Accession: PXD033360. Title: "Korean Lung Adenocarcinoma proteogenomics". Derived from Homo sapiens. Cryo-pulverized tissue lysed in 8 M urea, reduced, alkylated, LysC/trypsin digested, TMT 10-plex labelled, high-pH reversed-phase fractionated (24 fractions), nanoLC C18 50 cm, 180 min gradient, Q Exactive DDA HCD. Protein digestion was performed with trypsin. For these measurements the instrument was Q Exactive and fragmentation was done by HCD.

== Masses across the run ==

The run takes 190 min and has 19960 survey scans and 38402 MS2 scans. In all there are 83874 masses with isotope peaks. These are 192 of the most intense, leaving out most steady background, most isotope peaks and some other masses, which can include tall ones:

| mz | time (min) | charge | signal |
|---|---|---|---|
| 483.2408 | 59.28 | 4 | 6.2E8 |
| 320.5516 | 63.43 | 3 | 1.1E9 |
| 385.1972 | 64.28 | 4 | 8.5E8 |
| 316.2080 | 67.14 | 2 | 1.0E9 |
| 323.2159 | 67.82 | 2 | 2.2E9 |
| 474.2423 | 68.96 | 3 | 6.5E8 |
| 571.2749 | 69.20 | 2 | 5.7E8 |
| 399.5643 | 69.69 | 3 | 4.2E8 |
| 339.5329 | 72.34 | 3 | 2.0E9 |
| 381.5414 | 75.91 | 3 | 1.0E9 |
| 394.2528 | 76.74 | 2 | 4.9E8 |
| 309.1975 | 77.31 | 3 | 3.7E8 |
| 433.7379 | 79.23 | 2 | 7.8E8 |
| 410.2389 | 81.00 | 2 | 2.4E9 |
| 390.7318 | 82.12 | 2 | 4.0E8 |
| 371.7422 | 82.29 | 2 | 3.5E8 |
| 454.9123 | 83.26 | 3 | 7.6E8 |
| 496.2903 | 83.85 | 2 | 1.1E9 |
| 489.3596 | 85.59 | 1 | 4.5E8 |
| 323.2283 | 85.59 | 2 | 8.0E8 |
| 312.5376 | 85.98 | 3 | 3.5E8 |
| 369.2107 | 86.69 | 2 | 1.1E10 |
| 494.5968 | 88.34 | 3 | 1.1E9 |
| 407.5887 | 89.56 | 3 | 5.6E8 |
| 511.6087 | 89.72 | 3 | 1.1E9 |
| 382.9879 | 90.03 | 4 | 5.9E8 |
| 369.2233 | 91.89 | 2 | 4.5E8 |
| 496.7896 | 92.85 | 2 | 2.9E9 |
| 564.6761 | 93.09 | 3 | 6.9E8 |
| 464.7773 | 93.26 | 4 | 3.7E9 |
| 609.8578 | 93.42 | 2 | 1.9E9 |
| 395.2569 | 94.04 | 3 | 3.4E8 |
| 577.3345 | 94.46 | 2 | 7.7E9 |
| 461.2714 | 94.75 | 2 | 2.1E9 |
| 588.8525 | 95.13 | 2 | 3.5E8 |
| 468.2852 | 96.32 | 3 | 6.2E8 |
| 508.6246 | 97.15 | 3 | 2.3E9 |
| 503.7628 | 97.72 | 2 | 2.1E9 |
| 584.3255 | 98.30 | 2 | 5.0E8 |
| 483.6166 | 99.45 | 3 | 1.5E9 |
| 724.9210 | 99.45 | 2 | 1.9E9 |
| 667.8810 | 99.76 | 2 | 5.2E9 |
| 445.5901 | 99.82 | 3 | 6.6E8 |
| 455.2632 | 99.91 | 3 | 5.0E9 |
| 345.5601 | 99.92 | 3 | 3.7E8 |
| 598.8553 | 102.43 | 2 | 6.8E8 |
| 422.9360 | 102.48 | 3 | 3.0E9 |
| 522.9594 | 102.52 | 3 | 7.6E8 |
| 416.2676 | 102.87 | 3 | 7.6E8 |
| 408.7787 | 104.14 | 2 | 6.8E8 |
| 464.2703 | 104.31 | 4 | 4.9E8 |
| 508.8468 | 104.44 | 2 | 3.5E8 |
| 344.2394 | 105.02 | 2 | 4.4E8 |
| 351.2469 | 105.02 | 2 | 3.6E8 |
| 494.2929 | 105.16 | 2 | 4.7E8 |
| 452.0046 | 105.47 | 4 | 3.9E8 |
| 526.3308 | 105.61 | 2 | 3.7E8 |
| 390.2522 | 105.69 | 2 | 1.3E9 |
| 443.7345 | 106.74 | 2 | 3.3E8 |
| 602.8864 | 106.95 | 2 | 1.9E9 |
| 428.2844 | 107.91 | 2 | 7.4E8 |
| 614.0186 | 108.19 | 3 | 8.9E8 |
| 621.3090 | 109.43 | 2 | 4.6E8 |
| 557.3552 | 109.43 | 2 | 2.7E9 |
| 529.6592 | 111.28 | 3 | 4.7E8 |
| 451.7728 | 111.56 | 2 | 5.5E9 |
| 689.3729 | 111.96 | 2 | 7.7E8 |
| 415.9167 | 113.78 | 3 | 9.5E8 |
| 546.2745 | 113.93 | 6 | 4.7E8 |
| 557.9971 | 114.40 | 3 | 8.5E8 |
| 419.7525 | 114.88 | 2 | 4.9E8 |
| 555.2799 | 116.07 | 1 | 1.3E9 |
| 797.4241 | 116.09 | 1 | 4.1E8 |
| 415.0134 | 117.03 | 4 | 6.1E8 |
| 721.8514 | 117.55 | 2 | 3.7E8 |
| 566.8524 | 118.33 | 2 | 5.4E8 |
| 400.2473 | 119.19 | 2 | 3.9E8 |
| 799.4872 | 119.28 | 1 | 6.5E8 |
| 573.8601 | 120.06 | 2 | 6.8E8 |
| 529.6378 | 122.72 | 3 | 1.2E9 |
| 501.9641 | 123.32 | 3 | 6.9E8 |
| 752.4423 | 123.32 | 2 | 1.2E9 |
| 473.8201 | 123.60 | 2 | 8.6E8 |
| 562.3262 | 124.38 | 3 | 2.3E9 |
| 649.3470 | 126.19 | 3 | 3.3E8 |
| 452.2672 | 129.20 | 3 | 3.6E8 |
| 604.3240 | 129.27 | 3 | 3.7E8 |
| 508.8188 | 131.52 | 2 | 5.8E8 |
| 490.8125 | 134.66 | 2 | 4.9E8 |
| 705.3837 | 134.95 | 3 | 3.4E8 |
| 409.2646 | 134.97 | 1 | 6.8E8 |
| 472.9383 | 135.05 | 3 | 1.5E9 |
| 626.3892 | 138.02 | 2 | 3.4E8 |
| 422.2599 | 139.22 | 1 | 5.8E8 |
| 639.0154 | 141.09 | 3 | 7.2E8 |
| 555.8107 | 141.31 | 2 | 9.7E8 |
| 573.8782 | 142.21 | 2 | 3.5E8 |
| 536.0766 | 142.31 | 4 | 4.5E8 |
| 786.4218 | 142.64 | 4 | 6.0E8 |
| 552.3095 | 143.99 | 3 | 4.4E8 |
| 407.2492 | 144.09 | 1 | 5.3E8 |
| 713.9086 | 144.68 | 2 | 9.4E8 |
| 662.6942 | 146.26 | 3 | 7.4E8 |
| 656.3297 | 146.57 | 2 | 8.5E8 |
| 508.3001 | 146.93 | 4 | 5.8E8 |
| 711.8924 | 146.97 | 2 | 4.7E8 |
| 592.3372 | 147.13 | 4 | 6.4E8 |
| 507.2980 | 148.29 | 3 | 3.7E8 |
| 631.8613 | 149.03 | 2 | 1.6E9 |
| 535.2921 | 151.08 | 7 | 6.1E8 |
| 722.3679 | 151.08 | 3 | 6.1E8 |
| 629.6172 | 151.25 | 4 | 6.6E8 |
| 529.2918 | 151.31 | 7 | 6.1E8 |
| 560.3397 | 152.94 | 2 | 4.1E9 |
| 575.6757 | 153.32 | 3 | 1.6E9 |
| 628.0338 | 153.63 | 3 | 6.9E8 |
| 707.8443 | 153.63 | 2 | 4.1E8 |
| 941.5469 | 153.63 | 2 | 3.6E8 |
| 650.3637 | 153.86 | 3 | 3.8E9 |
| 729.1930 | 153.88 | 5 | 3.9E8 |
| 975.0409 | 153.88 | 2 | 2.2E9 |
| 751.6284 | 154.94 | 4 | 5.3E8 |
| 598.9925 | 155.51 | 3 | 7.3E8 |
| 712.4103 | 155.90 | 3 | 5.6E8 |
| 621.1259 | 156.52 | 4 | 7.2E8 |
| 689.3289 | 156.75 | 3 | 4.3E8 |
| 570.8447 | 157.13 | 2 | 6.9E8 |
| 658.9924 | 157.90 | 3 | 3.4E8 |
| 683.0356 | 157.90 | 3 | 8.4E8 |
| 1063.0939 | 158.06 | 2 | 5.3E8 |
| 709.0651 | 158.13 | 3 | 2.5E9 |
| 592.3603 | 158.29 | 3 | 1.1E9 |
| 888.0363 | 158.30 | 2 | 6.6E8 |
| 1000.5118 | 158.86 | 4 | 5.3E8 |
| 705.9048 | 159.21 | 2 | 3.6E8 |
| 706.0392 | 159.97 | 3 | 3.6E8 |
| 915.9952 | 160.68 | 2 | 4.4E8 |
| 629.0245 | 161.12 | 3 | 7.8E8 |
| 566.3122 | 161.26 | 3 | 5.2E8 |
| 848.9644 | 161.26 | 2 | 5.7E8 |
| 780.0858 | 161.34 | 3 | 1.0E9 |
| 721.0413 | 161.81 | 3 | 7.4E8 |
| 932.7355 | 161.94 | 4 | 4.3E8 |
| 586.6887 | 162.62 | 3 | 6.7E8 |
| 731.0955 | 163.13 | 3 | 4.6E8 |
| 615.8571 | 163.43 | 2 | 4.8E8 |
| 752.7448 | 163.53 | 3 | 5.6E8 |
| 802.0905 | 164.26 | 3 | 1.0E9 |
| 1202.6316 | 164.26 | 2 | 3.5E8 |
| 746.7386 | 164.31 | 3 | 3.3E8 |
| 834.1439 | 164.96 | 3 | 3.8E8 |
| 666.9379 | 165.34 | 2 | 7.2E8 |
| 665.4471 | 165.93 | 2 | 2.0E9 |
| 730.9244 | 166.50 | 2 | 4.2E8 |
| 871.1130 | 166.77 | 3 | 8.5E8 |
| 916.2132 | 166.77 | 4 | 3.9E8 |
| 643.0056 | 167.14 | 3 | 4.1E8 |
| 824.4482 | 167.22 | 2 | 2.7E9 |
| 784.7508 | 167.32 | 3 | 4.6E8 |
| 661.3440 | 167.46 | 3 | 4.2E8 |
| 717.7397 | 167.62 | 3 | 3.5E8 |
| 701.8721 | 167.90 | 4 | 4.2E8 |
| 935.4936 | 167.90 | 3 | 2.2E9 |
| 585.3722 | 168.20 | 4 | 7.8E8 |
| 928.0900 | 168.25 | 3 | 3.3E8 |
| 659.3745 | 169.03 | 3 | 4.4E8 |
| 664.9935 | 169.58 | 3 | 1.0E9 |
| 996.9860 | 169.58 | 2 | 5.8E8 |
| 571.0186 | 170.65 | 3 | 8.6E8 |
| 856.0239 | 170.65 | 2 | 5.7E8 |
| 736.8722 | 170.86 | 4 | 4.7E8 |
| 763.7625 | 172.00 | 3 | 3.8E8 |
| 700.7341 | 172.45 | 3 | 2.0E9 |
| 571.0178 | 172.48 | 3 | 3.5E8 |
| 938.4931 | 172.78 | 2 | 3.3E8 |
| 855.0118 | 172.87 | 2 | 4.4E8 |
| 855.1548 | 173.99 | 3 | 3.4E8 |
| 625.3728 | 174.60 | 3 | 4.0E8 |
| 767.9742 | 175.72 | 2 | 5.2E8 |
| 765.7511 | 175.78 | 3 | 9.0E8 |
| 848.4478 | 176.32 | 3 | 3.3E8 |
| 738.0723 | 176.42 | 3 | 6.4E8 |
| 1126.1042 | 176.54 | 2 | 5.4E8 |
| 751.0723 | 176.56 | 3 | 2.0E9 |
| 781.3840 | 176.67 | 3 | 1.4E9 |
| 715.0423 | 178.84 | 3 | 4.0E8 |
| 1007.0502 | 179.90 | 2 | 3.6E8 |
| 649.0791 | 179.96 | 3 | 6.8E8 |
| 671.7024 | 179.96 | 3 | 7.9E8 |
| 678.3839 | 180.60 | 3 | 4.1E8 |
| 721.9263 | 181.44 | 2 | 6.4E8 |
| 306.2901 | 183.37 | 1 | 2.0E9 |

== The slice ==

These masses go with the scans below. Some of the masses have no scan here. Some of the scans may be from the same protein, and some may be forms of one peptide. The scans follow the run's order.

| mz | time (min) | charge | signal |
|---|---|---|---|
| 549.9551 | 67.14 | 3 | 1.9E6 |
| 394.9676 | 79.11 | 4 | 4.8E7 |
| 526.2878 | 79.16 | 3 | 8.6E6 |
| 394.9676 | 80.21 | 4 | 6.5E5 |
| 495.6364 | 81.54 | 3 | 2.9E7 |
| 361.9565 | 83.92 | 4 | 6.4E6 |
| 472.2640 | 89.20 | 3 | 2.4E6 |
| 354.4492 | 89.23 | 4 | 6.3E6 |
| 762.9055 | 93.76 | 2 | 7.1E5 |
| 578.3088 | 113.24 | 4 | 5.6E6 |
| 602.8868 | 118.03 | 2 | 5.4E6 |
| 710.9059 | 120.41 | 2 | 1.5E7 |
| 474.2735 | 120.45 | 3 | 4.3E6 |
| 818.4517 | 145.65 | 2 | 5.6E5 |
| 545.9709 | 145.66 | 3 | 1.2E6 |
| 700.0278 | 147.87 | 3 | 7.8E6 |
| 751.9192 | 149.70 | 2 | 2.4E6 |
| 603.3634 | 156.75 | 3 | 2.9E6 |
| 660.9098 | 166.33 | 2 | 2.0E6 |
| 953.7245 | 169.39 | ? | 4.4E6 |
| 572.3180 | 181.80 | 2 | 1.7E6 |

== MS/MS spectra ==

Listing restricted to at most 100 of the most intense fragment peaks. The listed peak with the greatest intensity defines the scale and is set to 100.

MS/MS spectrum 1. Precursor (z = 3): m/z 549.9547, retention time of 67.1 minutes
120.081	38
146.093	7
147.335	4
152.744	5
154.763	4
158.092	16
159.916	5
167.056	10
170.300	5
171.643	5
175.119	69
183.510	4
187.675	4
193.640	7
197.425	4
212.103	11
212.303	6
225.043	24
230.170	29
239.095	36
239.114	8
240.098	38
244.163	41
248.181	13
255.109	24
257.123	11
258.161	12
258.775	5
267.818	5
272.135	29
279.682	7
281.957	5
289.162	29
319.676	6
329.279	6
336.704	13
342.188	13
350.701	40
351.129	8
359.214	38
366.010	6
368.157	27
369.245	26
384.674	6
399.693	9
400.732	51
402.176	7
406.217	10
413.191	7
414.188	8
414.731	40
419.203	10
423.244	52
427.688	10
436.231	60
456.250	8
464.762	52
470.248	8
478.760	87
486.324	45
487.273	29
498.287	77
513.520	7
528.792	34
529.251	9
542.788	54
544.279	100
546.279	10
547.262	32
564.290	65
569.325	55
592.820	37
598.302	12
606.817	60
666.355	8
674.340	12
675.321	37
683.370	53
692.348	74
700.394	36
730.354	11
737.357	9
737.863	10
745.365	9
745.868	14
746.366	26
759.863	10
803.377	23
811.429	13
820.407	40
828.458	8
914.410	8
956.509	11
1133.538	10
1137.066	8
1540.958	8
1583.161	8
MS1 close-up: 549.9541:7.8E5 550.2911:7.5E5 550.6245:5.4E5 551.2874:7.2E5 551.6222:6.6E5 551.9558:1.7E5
Putative peptide: (+229.16)-REANQQQQFNR [firm, 99%]
Annotated peaks:
120.08,imm F
158.09,y1-NH3
175.12,y1
193.64,b1++
230.17,whole tag
257.12,int(QQ)
258.16,b2++
272.14,y2-NH3
289.16,y2
342.19,b4-NH3++
350.70,b4++
406.22,b5-NH3++
414.73,b5++
419.20,y3-NH3
436.23,y3
470.25,b6-NH3++
478.76,b6++
498.29,b2-NH3
542.79,b7++
544.28,parent-NH3+++
546.28,y4-H2O
547.26,y4-NH3
564.29,y4
569.33,b3-NH3
598.30,b8-NH3++
606.82,b8++
675.32,y5-NH3
683.37,b4-NH3
692.35,y5
700.39,b4
803.38,y6-NH3
811.43,b5-NH3
820.41,y6
828.46,b5
956.51,b6
1133.54,y9

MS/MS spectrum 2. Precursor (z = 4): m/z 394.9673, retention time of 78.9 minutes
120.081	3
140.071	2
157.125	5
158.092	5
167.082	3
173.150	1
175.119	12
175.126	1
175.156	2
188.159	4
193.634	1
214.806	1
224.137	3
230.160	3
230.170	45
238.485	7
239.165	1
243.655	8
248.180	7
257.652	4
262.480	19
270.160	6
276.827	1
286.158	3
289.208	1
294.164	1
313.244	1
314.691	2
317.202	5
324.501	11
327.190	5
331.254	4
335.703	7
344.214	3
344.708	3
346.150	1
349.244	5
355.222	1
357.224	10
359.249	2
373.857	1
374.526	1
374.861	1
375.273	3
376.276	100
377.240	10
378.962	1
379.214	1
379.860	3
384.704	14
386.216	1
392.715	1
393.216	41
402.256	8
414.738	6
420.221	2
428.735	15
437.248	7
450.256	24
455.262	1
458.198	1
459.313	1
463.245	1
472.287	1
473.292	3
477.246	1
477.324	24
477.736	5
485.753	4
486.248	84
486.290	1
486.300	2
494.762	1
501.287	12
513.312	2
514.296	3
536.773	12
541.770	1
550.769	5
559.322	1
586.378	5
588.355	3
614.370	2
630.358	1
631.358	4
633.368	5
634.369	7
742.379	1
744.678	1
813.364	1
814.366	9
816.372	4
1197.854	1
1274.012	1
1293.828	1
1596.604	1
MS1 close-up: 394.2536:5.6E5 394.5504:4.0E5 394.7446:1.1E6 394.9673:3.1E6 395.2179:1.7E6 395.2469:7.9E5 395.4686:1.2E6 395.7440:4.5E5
Putative peptide: (+229.16)-FHRDADETK(+229.16) [firm, 99%]
Annotated peaks:
120.08,imm F
224.14,b3+++
230.16,y2-H2O++
230.17,whole tag
239.17,y2++
257.65,b2++
262.48,b4+++
286.16,b5+++
294.16,int(HR)
324.50,b6+++
327.19,b3-NH3++
335.70,b3++
349.24,a1
359.25,y1-NH3
376.28,y1
377.24,b1
384.70,b4-NH3++
393.22,b4++
420.22,b5-NH3++
428.74,b5++
458.20,int(RDAD)
459.31,y2-H2O
477.25,b6-H2O++
477.32,y2
477.74,b6-NH3++
486.25,b6++
486.30,a2
514.30,b2
541.77,b7-H2O++
550.77,b7++
588.36,y3-H2O

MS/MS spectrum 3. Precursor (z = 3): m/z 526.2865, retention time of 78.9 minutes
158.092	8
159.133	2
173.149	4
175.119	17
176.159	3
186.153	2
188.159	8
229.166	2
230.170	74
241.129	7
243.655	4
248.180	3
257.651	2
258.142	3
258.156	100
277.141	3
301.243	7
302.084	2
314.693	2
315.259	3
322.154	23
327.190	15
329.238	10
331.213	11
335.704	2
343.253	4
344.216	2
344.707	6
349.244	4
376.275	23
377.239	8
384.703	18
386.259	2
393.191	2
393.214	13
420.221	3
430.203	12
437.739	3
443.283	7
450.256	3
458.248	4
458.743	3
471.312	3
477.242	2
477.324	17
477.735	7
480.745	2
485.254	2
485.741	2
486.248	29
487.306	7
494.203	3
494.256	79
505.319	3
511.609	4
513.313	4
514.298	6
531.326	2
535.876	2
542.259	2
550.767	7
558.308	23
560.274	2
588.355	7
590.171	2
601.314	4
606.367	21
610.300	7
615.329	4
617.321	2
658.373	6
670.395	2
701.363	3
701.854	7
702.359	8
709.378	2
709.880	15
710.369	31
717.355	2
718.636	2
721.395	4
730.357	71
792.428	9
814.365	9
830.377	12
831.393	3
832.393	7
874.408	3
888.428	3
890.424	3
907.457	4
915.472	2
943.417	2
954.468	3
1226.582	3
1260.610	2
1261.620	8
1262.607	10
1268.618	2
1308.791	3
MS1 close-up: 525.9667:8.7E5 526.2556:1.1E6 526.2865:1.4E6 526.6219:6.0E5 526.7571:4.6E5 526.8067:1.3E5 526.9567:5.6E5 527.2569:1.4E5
The same neutral mass as scan 2, at another charge and at about the same time. Shared peaks include that scan's b2, b2++, b3++, b4++, b6++, b7++, y1 and y2.
Putative peptide: (+229.16)-FHRDADETK(+229.16) [firm, 99%]
Annotated peaks:
230.17,whole tag
257.65,b2++
327.19,b3-NH3++
335.70,b3++
349.24,a1
376.28,y1
377.24,b1
384.70,b4-NH3++
393.21,b4++
420.22,b5-NH3++
477.24,b6-H2O++
477.32,y2
477.74,b6-NH3++
486.25,b6++
514.30,b2
542.26,b7-NH3++
550.77,b7++
588.36,y3-H2O
606.37,y3
670.40,b3
721.40,y4
792.43,y5
890.42,y6-NH3
907.46,y6
954.47,b6-NH3

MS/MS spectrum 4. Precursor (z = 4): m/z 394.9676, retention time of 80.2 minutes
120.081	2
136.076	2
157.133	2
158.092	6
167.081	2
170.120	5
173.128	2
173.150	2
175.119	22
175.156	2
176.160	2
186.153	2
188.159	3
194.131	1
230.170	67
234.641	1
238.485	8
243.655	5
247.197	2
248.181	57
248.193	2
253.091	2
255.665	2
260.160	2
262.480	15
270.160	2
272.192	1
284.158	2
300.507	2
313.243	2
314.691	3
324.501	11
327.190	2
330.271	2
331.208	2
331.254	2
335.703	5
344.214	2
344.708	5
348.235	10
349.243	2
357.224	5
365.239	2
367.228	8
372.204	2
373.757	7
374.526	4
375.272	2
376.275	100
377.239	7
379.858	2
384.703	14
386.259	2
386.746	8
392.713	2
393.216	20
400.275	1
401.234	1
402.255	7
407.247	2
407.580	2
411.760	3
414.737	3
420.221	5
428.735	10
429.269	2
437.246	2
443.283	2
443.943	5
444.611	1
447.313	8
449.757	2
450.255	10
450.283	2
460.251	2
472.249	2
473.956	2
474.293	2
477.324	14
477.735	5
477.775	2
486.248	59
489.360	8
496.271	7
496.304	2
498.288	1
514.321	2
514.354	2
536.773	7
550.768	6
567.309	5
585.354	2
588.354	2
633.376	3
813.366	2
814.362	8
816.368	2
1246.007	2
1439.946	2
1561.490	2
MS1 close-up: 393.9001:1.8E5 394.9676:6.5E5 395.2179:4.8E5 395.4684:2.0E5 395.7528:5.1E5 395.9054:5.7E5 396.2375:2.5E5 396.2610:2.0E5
The same precursor as scan 2. Shared peaks include that scan's b4++, b4+++, b5++, b6++, b6+++, b7++, y1 and y2.
Putative peptide: (+229.16)-FHRDADETK(+229.16) [firm, 99%]
Annotated peaks:
120.08,imm F
230.17,whole tag
262.48,b4+++
324.50,b6+++
327.19,b3-NH3++
335.70,b3++
349.24,a1
376.28,y1
377.24,b1
384.70,b4-NH3++
393.22,b4++
420.22,b5-NH3++
428.74,b5++
477.32,y2
477.74,b6-NH3++
486.25,b6++
550.77,b7++
588.35,y3-H2O

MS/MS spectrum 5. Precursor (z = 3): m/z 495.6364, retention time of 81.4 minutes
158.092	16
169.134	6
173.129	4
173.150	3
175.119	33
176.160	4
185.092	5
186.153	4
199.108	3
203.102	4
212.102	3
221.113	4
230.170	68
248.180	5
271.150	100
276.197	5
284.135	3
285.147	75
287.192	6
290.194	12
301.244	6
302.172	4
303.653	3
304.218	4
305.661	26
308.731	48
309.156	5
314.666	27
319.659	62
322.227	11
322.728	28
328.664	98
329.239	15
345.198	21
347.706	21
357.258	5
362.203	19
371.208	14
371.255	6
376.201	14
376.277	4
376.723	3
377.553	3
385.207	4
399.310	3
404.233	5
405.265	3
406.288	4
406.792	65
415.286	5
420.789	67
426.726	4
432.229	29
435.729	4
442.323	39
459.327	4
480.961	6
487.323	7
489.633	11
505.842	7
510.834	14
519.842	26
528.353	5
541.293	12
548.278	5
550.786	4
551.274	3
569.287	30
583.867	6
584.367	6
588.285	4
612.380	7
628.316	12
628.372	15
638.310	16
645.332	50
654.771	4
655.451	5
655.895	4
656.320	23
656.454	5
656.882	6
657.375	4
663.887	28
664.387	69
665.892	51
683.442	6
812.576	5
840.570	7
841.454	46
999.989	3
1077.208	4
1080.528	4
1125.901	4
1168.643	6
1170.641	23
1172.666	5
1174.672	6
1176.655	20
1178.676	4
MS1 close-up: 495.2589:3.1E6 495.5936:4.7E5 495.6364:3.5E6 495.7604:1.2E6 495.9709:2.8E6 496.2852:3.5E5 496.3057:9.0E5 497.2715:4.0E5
Putative peptide: (+229.16)-GK(+229.16)PVPTQGSR [firm, 99%]
Annotated peaks:
158.09,y1-NH3
175.12,y1
230.17,whole tag
287.19,b1
322.73,b2++
371.26,b3++
420.79,b4++
489.63,parent-H2O+++
510.83,b6-H2O++
519.84,b6++
548.28,y5
583.87,b7++
584.37,b7++ M+1
612.38,b8++
645.33,y6
655.90,b9++
812.58,a4
840.57,b4
841.45,y8

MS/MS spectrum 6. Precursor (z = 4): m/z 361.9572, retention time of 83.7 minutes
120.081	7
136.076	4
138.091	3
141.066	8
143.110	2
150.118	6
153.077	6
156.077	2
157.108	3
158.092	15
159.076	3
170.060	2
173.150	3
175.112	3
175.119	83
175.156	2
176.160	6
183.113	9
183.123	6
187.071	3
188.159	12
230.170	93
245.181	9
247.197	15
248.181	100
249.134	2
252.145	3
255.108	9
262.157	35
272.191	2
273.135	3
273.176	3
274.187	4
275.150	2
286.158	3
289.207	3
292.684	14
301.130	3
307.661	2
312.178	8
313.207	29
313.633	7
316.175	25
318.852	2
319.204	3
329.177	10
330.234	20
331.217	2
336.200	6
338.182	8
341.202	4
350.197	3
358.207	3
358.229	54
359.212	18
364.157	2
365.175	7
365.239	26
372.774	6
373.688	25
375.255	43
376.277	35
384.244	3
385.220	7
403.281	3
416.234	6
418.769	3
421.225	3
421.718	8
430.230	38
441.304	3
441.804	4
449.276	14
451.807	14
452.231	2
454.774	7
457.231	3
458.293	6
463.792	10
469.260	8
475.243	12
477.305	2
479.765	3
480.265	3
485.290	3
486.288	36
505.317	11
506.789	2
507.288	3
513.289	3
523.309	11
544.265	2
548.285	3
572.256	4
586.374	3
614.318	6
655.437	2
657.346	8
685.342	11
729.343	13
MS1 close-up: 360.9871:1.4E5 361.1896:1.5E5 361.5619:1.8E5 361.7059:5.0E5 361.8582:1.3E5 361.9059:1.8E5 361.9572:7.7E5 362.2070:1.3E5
Putative peptide: (+229.16)-QQVLDRYHR at M+1 [firm, 99%]
Annotated peaks:
136.08,imm Y
157.11,y1-H2O
158.09,y1-NH3
175.12,y1
230.17,whole tag
307.66,y4-NH3++
312.18,y2
316.18,y4++
330.23,a1
358.23,b1
365.18,y5-NH3++
373.69,y5++
385.22,int(LDR)
421.23,y6-H2O++
421.72,y6-NH3++
430.23,y6++
457.23,y3-H2O
458.29,a2
469.26,b2-NH3
475.24,y3
479.77,y7++
480.27,y7++ M+1
485.29,b6++
486.29,b2
548.29,int(LDRY)
572.26,int(DRYH)
614.32,y4-NH3
729.34,y5-NH3

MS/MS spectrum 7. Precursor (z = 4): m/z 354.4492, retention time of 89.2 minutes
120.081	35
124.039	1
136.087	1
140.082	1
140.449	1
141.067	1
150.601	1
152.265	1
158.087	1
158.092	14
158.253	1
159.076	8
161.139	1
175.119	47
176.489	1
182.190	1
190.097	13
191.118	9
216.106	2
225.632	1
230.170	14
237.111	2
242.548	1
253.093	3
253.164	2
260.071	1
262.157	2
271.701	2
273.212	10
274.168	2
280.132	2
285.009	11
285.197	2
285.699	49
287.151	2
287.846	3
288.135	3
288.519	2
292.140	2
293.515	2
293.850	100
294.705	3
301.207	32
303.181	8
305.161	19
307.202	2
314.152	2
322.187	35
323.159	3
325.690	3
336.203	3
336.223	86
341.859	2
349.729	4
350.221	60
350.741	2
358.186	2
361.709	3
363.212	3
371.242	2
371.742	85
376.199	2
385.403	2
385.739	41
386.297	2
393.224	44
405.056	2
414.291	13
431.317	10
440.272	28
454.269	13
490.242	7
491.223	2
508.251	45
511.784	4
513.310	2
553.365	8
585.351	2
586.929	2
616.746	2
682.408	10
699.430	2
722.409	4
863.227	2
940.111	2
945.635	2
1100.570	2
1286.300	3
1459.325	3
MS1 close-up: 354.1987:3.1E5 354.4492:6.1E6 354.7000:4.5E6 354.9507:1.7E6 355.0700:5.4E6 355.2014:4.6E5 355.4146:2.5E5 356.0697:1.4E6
Putative peptide: (+229.16)-ALREAHDAFR [firm, 99%]
Annotated peaks:
120.08,imm F
158.09,y1-NH3
175.12,y1
230.17,whole tag
253.09,int(HD)
273.21,a1
285.70,b3++
301.21,b1
303.18,b6+++
305.16,y2-NH3
314.15,y5-H2O++
322.19,y2
323.16,y5++
350.22,b4++
376.20,y3-NH3
385.74,b5++
386.30,a2
393.22,y3
414.29,b2
454.27,b6++
490.24,y4-H2O
491.22,y4-NH3
508.25,y4
511.78,b7++
553.37,b3-NH3
682.41,b4-NH3
699.43,b4

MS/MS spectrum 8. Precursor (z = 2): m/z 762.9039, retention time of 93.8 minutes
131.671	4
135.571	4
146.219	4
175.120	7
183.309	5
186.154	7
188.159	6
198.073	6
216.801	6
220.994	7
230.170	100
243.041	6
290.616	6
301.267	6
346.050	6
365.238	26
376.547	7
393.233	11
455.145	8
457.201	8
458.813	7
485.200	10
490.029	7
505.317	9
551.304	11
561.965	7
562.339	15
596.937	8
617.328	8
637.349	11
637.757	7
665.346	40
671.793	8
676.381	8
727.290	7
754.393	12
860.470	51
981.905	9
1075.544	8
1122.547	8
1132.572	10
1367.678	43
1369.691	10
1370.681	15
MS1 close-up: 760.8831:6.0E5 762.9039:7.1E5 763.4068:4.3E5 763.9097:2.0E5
Putative peptide: (+229.16)-YGTNPSNGEK(+229.16) [firm, 99%]
Annotated peaks:
230.17,whole tag
365.24,a1
393.23,b1
485.20,int(PSNGE)
505.32,y2
551.30,b3
562.34,y3
637.35,a4
665.35,b4
676.38,y4
754.39,parent-NH3++
860.47,y6
1075.54,y8
1132.57,y9

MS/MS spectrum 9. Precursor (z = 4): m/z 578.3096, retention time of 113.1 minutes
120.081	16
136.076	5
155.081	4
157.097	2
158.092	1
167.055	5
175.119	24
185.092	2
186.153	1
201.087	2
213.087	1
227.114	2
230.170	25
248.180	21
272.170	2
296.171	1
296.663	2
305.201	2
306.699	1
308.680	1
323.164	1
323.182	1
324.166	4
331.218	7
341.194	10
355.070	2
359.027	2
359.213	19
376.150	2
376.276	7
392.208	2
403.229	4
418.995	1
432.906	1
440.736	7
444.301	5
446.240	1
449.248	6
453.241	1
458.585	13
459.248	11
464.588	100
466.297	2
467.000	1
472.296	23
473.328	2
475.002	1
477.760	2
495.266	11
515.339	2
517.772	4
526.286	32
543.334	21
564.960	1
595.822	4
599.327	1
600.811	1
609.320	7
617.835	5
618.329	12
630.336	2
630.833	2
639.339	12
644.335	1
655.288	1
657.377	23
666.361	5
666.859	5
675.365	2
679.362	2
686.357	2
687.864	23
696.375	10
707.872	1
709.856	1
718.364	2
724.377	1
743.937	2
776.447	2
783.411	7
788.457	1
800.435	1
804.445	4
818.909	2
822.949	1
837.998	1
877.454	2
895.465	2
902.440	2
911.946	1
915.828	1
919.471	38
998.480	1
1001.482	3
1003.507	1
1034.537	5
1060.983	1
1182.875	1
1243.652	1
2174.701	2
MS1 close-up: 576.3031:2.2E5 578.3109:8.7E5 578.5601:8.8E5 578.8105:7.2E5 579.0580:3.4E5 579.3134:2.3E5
Putative peptide: (+229.16)-ELANFDPSRPGPPSGRVER [firm, 99%]
Annotated peaks:
120.08,imm F
155.08,int(PG)
157.10,int(PS-CO)
158.09,y1-NH3
175.12,y1
185.09,int(PS)
213.09,int(DP)
230.17,whole tag
308.68,y5++
323.18,int(PSR-H2O)
331.22,a1
341.19,int(PSR)
359.21,b1
392.21,y7-NH3++
403.23,y3
440.74,y8-NH3++
444.30,a2
446.24,int(LANF)
449.25,y8++
464.59,y13+++
472.30,b2
477.76,y9++
495.27,int(PSRPG)
515.34,a3
517.77,y10-NH3++
526.29,y10++
543.33,b3
595.82,y11-NH3++
599.33,y5-NH3
630.34,b9++
630.83,b9++ M+1
639.34,y12-NH3++
657.38,b4
686.36,y6-NH3
687.86,y13-NH3++
696.38,y13++
776.45,a5
783.41,y7-NH3
800.44,y7
804.45,b5
818.91,y15-NH3++
902.44,b6-NH3
919.47,b6
1034.54,y10-NH3

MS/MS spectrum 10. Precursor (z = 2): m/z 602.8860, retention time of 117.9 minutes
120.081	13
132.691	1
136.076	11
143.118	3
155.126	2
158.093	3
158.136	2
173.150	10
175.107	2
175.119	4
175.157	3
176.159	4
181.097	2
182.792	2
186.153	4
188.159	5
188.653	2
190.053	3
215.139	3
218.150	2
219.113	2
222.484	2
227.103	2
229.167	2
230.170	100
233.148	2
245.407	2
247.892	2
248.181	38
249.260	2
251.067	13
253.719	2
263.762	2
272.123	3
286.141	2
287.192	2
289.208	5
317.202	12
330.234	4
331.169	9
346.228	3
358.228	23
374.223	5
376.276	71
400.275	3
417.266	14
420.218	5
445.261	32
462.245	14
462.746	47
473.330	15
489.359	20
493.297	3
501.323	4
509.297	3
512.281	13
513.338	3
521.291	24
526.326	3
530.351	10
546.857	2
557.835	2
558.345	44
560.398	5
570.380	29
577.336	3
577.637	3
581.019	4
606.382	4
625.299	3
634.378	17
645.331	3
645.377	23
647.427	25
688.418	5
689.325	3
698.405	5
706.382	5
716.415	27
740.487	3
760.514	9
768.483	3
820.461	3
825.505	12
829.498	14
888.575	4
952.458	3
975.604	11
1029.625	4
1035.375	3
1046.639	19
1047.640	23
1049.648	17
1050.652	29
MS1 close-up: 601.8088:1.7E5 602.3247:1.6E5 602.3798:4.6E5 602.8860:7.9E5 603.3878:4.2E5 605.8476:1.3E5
Putative peptide: (+229.16)-SGAISAIK(+229.16) [firm, 99%]
Annotated peaks:
230.17,whole tag
289.21,a1
317.20,b1
346.23,a2
374.22,b2
376.28,y1
417.27,a3
445.26,b3
489.36,y2
530.35,a4
558.35,b4
560.40,y3
645.38,b5
647.43,y4
688.42,a6
698.41,b6-H2O
716.42,b6
760.51,y5
829.50,b7
888.58,y7

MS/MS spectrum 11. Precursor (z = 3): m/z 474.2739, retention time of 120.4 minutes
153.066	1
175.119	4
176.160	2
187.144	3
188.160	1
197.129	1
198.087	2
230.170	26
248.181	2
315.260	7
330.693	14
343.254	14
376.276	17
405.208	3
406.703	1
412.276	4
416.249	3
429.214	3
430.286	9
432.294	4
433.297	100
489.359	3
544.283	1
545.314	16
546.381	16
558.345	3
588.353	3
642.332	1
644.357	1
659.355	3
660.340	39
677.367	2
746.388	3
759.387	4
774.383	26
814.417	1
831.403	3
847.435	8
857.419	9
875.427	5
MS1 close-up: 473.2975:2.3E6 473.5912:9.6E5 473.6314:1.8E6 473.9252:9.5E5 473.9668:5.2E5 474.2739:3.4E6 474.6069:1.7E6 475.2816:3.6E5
Putative peptide: (+229.16)-LSDDNTIGK(+229.16) [firm, 99%]
Annotated peaks:
230.17,whole tag
315.26,a1
343.25,b1
376.28,y1
412.28,b2-H2O
430.29,b2
433.30,y2
545.31,b3
546.38,y3
642.33,b4-H2O
660.34,b4
746.39,a5
774.38,b5
847.44,a6
857.42,b6-H2O
875.43,b6

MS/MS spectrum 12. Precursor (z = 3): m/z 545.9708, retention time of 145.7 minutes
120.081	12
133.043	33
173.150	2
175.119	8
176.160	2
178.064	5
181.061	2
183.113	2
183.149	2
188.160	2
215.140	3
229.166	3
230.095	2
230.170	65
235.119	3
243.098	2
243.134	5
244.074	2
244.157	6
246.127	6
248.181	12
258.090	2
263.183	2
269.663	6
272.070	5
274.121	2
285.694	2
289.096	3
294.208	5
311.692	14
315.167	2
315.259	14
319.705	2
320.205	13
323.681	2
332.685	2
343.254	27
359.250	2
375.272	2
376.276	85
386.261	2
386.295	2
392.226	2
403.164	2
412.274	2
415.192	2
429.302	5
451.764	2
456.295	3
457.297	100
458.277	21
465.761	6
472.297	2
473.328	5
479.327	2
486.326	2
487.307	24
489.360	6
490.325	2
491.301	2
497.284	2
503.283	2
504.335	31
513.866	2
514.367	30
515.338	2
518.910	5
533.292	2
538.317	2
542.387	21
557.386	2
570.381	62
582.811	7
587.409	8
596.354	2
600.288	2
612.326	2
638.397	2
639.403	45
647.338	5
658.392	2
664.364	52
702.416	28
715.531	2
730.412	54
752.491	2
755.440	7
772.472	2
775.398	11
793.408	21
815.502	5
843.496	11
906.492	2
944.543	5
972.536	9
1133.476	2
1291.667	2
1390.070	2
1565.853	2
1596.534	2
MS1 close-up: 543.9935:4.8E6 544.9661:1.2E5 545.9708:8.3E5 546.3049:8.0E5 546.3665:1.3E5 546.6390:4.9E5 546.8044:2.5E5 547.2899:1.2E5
Putative peptide: (+229.16)-INLC(+57.02)LEC(+57.02)QK(+229.16) [firm, 99%]
Annotated peaks:
133.04,imm C(cam)
215.14,int(LE-CO)
230.17,whole tag
243.13,int(LE)
244.16,y2-NH3++
246.13,int(LC(+57.02)-CO)
274.12,int(LC(+57.02))
289.10,int(C(+57.02)Q)
315.26,a1
332.69,y3++
343.25,b1
359.25,y1-NH3
376.28,y1
403.16,int(C(+57.02)LE)
429.30,a2
457.30,b2
486.33,y2-H2O
487.31,y2-NH3
504.34,y2
542.39,a3
570.38,b3
664.36,y3
702.42,a4
730.41,b4
775.40,y4-H2O
793.41,y4
815.50,a5
843.50,b5
906.49,y5
944.54,a6
972.54,b6

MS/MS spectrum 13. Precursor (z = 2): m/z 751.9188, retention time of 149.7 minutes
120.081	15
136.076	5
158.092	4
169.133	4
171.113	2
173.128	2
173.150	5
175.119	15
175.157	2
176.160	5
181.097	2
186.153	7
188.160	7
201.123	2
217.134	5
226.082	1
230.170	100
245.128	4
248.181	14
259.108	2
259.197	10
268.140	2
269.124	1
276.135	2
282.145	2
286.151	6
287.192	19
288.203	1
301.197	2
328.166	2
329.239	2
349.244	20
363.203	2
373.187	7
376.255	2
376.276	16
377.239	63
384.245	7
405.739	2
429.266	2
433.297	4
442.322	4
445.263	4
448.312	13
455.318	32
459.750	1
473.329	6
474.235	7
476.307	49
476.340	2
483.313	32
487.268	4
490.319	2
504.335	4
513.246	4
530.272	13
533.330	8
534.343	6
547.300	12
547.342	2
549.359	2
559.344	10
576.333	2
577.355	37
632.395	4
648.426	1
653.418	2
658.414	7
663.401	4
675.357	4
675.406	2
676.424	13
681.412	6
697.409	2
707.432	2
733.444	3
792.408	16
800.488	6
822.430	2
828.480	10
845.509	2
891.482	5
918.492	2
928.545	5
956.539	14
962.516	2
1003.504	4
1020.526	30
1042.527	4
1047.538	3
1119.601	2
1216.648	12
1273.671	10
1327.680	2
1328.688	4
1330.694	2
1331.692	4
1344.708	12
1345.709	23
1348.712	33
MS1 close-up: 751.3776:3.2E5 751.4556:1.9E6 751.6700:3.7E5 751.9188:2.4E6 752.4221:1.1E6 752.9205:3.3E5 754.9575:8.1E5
Putative peptide: (+229.16)-GPVPTFQPFQR [firm, 99%]
Annotated peaks:
120.08,imm F
158.09,y1-NH3
175.12,y1
230.17,whole tag
259.20,a1
286.15,y2-NH3
287.19,b1
373.19,int(FQP)
384.25,b2
455.32,a3
474.24,int(PTFQ)
483.31,b3
530.27,y4-NH3
547.30,y4
653.42,a5
663.40,b5-H2O
675.36,y5
681.41,b5
800.49,a6
822.43,y6
828.48,b6
928.55,a7
956.54,b7
1003.50,y8-NH3
1020.53,y8
1119.60,y9
1216.65,y10

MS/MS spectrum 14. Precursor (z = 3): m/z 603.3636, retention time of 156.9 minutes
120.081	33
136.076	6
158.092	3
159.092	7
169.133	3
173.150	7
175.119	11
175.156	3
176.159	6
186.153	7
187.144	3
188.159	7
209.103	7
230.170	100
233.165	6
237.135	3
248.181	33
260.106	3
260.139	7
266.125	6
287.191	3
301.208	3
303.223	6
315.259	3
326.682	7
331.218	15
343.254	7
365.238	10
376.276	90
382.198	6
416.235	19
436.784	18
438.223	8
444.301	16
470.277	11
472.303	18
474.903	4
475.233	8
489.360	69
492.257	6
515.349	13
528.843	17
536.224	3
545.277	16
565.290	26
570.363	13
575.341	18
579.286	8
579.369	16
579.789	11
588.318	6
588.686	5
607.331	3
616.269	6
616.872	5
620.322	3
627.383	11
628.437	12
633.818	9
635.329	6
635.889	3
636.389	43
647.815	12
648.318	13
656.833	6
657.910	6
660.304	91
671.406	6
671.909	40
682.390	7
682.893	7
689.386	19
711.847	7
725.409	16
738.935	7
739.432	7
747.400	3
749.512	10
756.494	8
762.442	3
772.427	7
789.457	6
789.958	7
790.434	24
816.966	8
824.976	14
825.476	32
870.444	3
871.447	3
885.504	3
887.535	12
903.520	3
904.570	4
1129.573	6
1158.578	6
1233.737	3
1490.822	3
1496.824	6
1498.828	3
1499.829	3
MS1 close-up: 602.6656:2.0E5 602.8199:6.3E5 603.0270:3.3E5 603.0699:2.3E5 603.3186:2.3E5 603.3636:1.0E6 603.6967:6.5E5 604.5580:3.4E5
Putative peptide: (+229.16)-TLMNTIMQLRK(+229.16) at M+1 [firm, 98%]
Annotated peaks:
230.17,whole tag
303.22,a1
331.22,b1
376.28,y1
444.30,b2
515.35,y2-NH3
575.34,b3
616.87,y8++
628.44,y3-NH3
682.39,y9++
682.89,y9++ M+1
689.39,b4
738.94,y10++
739.43,y10++ M+1
756.49,y4-NH3
762.44,a5
772.43,b5-H2O
790.43,b5
885.50,b6-H2O
887.54,y5-NH3
903.52,b6

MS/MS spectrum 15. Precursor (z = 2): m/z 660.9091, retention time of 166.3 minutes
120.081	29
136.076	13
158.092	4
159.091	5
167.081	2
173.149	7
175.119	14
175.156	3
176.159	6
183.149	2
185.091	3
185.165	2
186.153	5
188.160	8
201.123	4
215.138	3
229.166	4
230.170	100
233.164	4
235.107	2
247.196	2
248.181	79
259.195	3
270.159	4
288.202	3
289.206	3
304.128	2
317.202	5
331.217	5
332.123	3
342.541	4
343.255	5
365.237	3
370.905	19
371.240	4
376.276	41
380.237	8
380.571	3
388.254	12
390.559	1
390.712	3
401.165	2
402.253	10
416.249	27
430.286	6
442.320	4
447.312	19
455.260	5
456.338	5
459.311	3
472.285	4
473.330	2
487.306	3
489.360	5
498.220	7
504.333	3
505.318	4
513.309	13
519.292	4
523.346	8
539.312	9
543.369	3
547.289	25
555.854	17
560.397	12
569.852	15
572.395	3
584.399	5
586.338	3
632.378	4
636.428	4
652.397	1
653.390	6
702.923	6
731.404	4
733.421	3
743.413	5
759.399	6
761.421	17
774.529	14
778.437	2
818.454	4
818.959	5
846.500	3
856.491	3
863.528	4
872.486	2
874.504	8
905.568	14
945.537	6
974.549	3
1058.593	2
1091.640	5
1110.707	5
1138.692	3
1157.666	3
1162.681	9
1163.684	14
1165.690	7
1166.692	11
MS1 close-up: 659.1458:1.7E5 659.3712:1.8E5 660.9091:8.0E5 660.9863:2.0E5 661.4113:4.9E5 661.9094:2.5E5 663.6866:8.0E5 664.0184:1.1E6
Putative peptide: (+229.16)-WMLTLAK(+229.16) [fair, 80%]
Annotated peaks:
159.09,imm W
230.17,whole tag
376.28,y1
388.25,a1
416.25,b1
430.29,y2-NH3
447.31,y2
519.29,a2
543.37,y3-NH3
547.29,b2
560.40,y3
632.38,a3
652.40,parent-NH3++
733.42,a4
743.41,b4-H2O
761.42,b4
774.53,y5
856.49,b5-H2O
874.50,b5
905.57,y6
945.54,b6

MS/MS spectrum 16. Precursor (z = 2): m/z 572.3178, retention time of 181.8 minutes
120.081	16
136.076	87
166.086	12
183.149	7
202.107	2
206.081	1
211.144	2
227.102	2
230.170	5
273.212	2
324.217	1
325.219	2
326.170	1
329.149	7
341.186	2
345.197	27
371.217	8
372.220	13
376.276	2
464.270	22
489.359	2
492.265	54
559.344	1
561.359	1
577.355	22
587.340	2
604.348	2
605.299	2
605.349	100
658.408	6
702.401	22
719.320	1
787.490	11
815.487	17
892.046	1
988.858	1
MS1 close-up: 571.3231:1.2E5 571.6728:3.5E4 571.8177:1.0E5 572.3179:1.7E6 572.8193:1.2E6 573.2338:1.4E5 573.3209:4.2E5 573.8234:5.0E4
Putative peptide: (+229.16)-DFLPLYF [firm, 98%]
Annotated peaks:
120.08,imm F
136.08,imm Y
166.09,y1
183.15,int(LP-CO)
211.14,int(LP)
230.17,whole tag
329.15,y2
345.20,b1
464.27,a2
492.27,b2
577.36,a3
587.34,b3-H2O
605.35,b3
702.40,b4
787.49,a5
815.49,b5

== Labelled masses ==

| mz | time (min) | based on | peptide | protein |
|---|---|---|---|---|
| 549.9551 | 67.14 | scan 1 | (+229.16)-REANQQQQFNR | SPTAN1 |
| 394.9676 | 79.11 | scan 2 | (+229.16)-FHRDADETK(+229.16) | SPTAN1 |
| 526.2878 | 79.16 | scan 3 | (+229.16)-FHRDADETK(+229.16) | SPTAN1 |
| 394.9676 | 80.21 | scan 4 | (+229.16)-FHRDADETK(+229.16) | SPTAN1 |
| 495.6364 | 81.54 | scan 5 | (+229.16)-GK(+229.16)PVPTQGSR | CNP |
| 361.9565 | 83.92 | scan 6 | (+229.16)-QQVLDRYHR at M+1 | SPTAN1 |
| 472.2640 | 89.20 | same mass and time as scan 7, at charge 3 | (+229.16)-ALREAHDAFR | SPTAN1 |
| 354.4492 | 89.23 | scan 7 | (+229.16)-ALREAHDAFR | SPTAN1 |
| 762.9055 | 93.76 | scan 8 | (+229.16)-YGTNPSNGEK(+229.16) | PPIL2 |
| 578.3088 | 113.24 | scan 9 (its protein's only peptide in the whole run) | (+229.16)-ELANFDPSRPGPPSGRVER | LSR (rests on one peptide) |
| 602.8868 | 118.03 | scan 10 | (+229.16)-SGAISAIK(+229.16) | NELFE |
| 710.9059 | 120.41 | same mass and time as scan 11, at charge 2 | (+229.16)-LSDDNTIGK(+229.16) | SPTAN1 |
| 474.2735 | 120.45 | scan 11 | (+229.16)-LSDDNTIGK(+229.16) | SPTAN1 |
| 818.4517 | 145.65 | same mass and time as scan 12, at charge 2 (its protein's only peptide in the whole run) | (+229.16)-INLC(+57.02)LEC(+57.02)QK(+229.16) | ZFYVE1 (rests on one peptide) |
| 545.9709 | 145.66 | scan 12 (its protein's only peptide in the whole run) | (+229.16)-INLC(+57.02)LEC(+57.02)QK(+229.16) | ZFYVE1 (rests on one peptide) |
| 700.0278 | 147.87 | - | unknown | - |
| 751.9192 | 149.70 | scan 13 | (+229.16)-GPVPTFQPFQR | NELFE |
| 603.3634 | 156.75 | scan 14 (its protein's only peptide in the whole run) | (+229.16)-TLMNTIMQLRK(+229.16) at M+1 | SMARCA2 (or a close relative) (rests on one peptide) |
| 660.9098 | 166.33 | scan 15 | (+229.16)-WMLTLAK(+229.16) (uncertain) | CNP, if the peptide is right |
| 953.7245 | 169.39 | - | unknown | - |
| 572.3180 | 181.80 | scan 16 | (+229.16)-DFLPLYF | CNP |

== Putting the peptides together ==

- Scans 1, 2, 3, 4, 6, 7 and 11: 5 peptides of Spectrin alpha chain, non-erythrocytic 1 (SPTAN1, Q13813). These scans cover residues 20-28, 675-685, 1238-1246, 1830-1838 and 2128-2137 of its 2472 residues.
- Scans 5 and 16: 2 peptides of 2',3'-cyclic-nucleotide 3'-phosphodiesterase (CNP, P09543). These scans cover residues 184-190 and 401-410 of its 421 residues. Scan 15 may belong here too.
- Scans 10 and 13: 2 peptides of Negative elongation factor E (NELFE, P18615). These scans cover residues 71-78 and 102-112 of its 380 residues.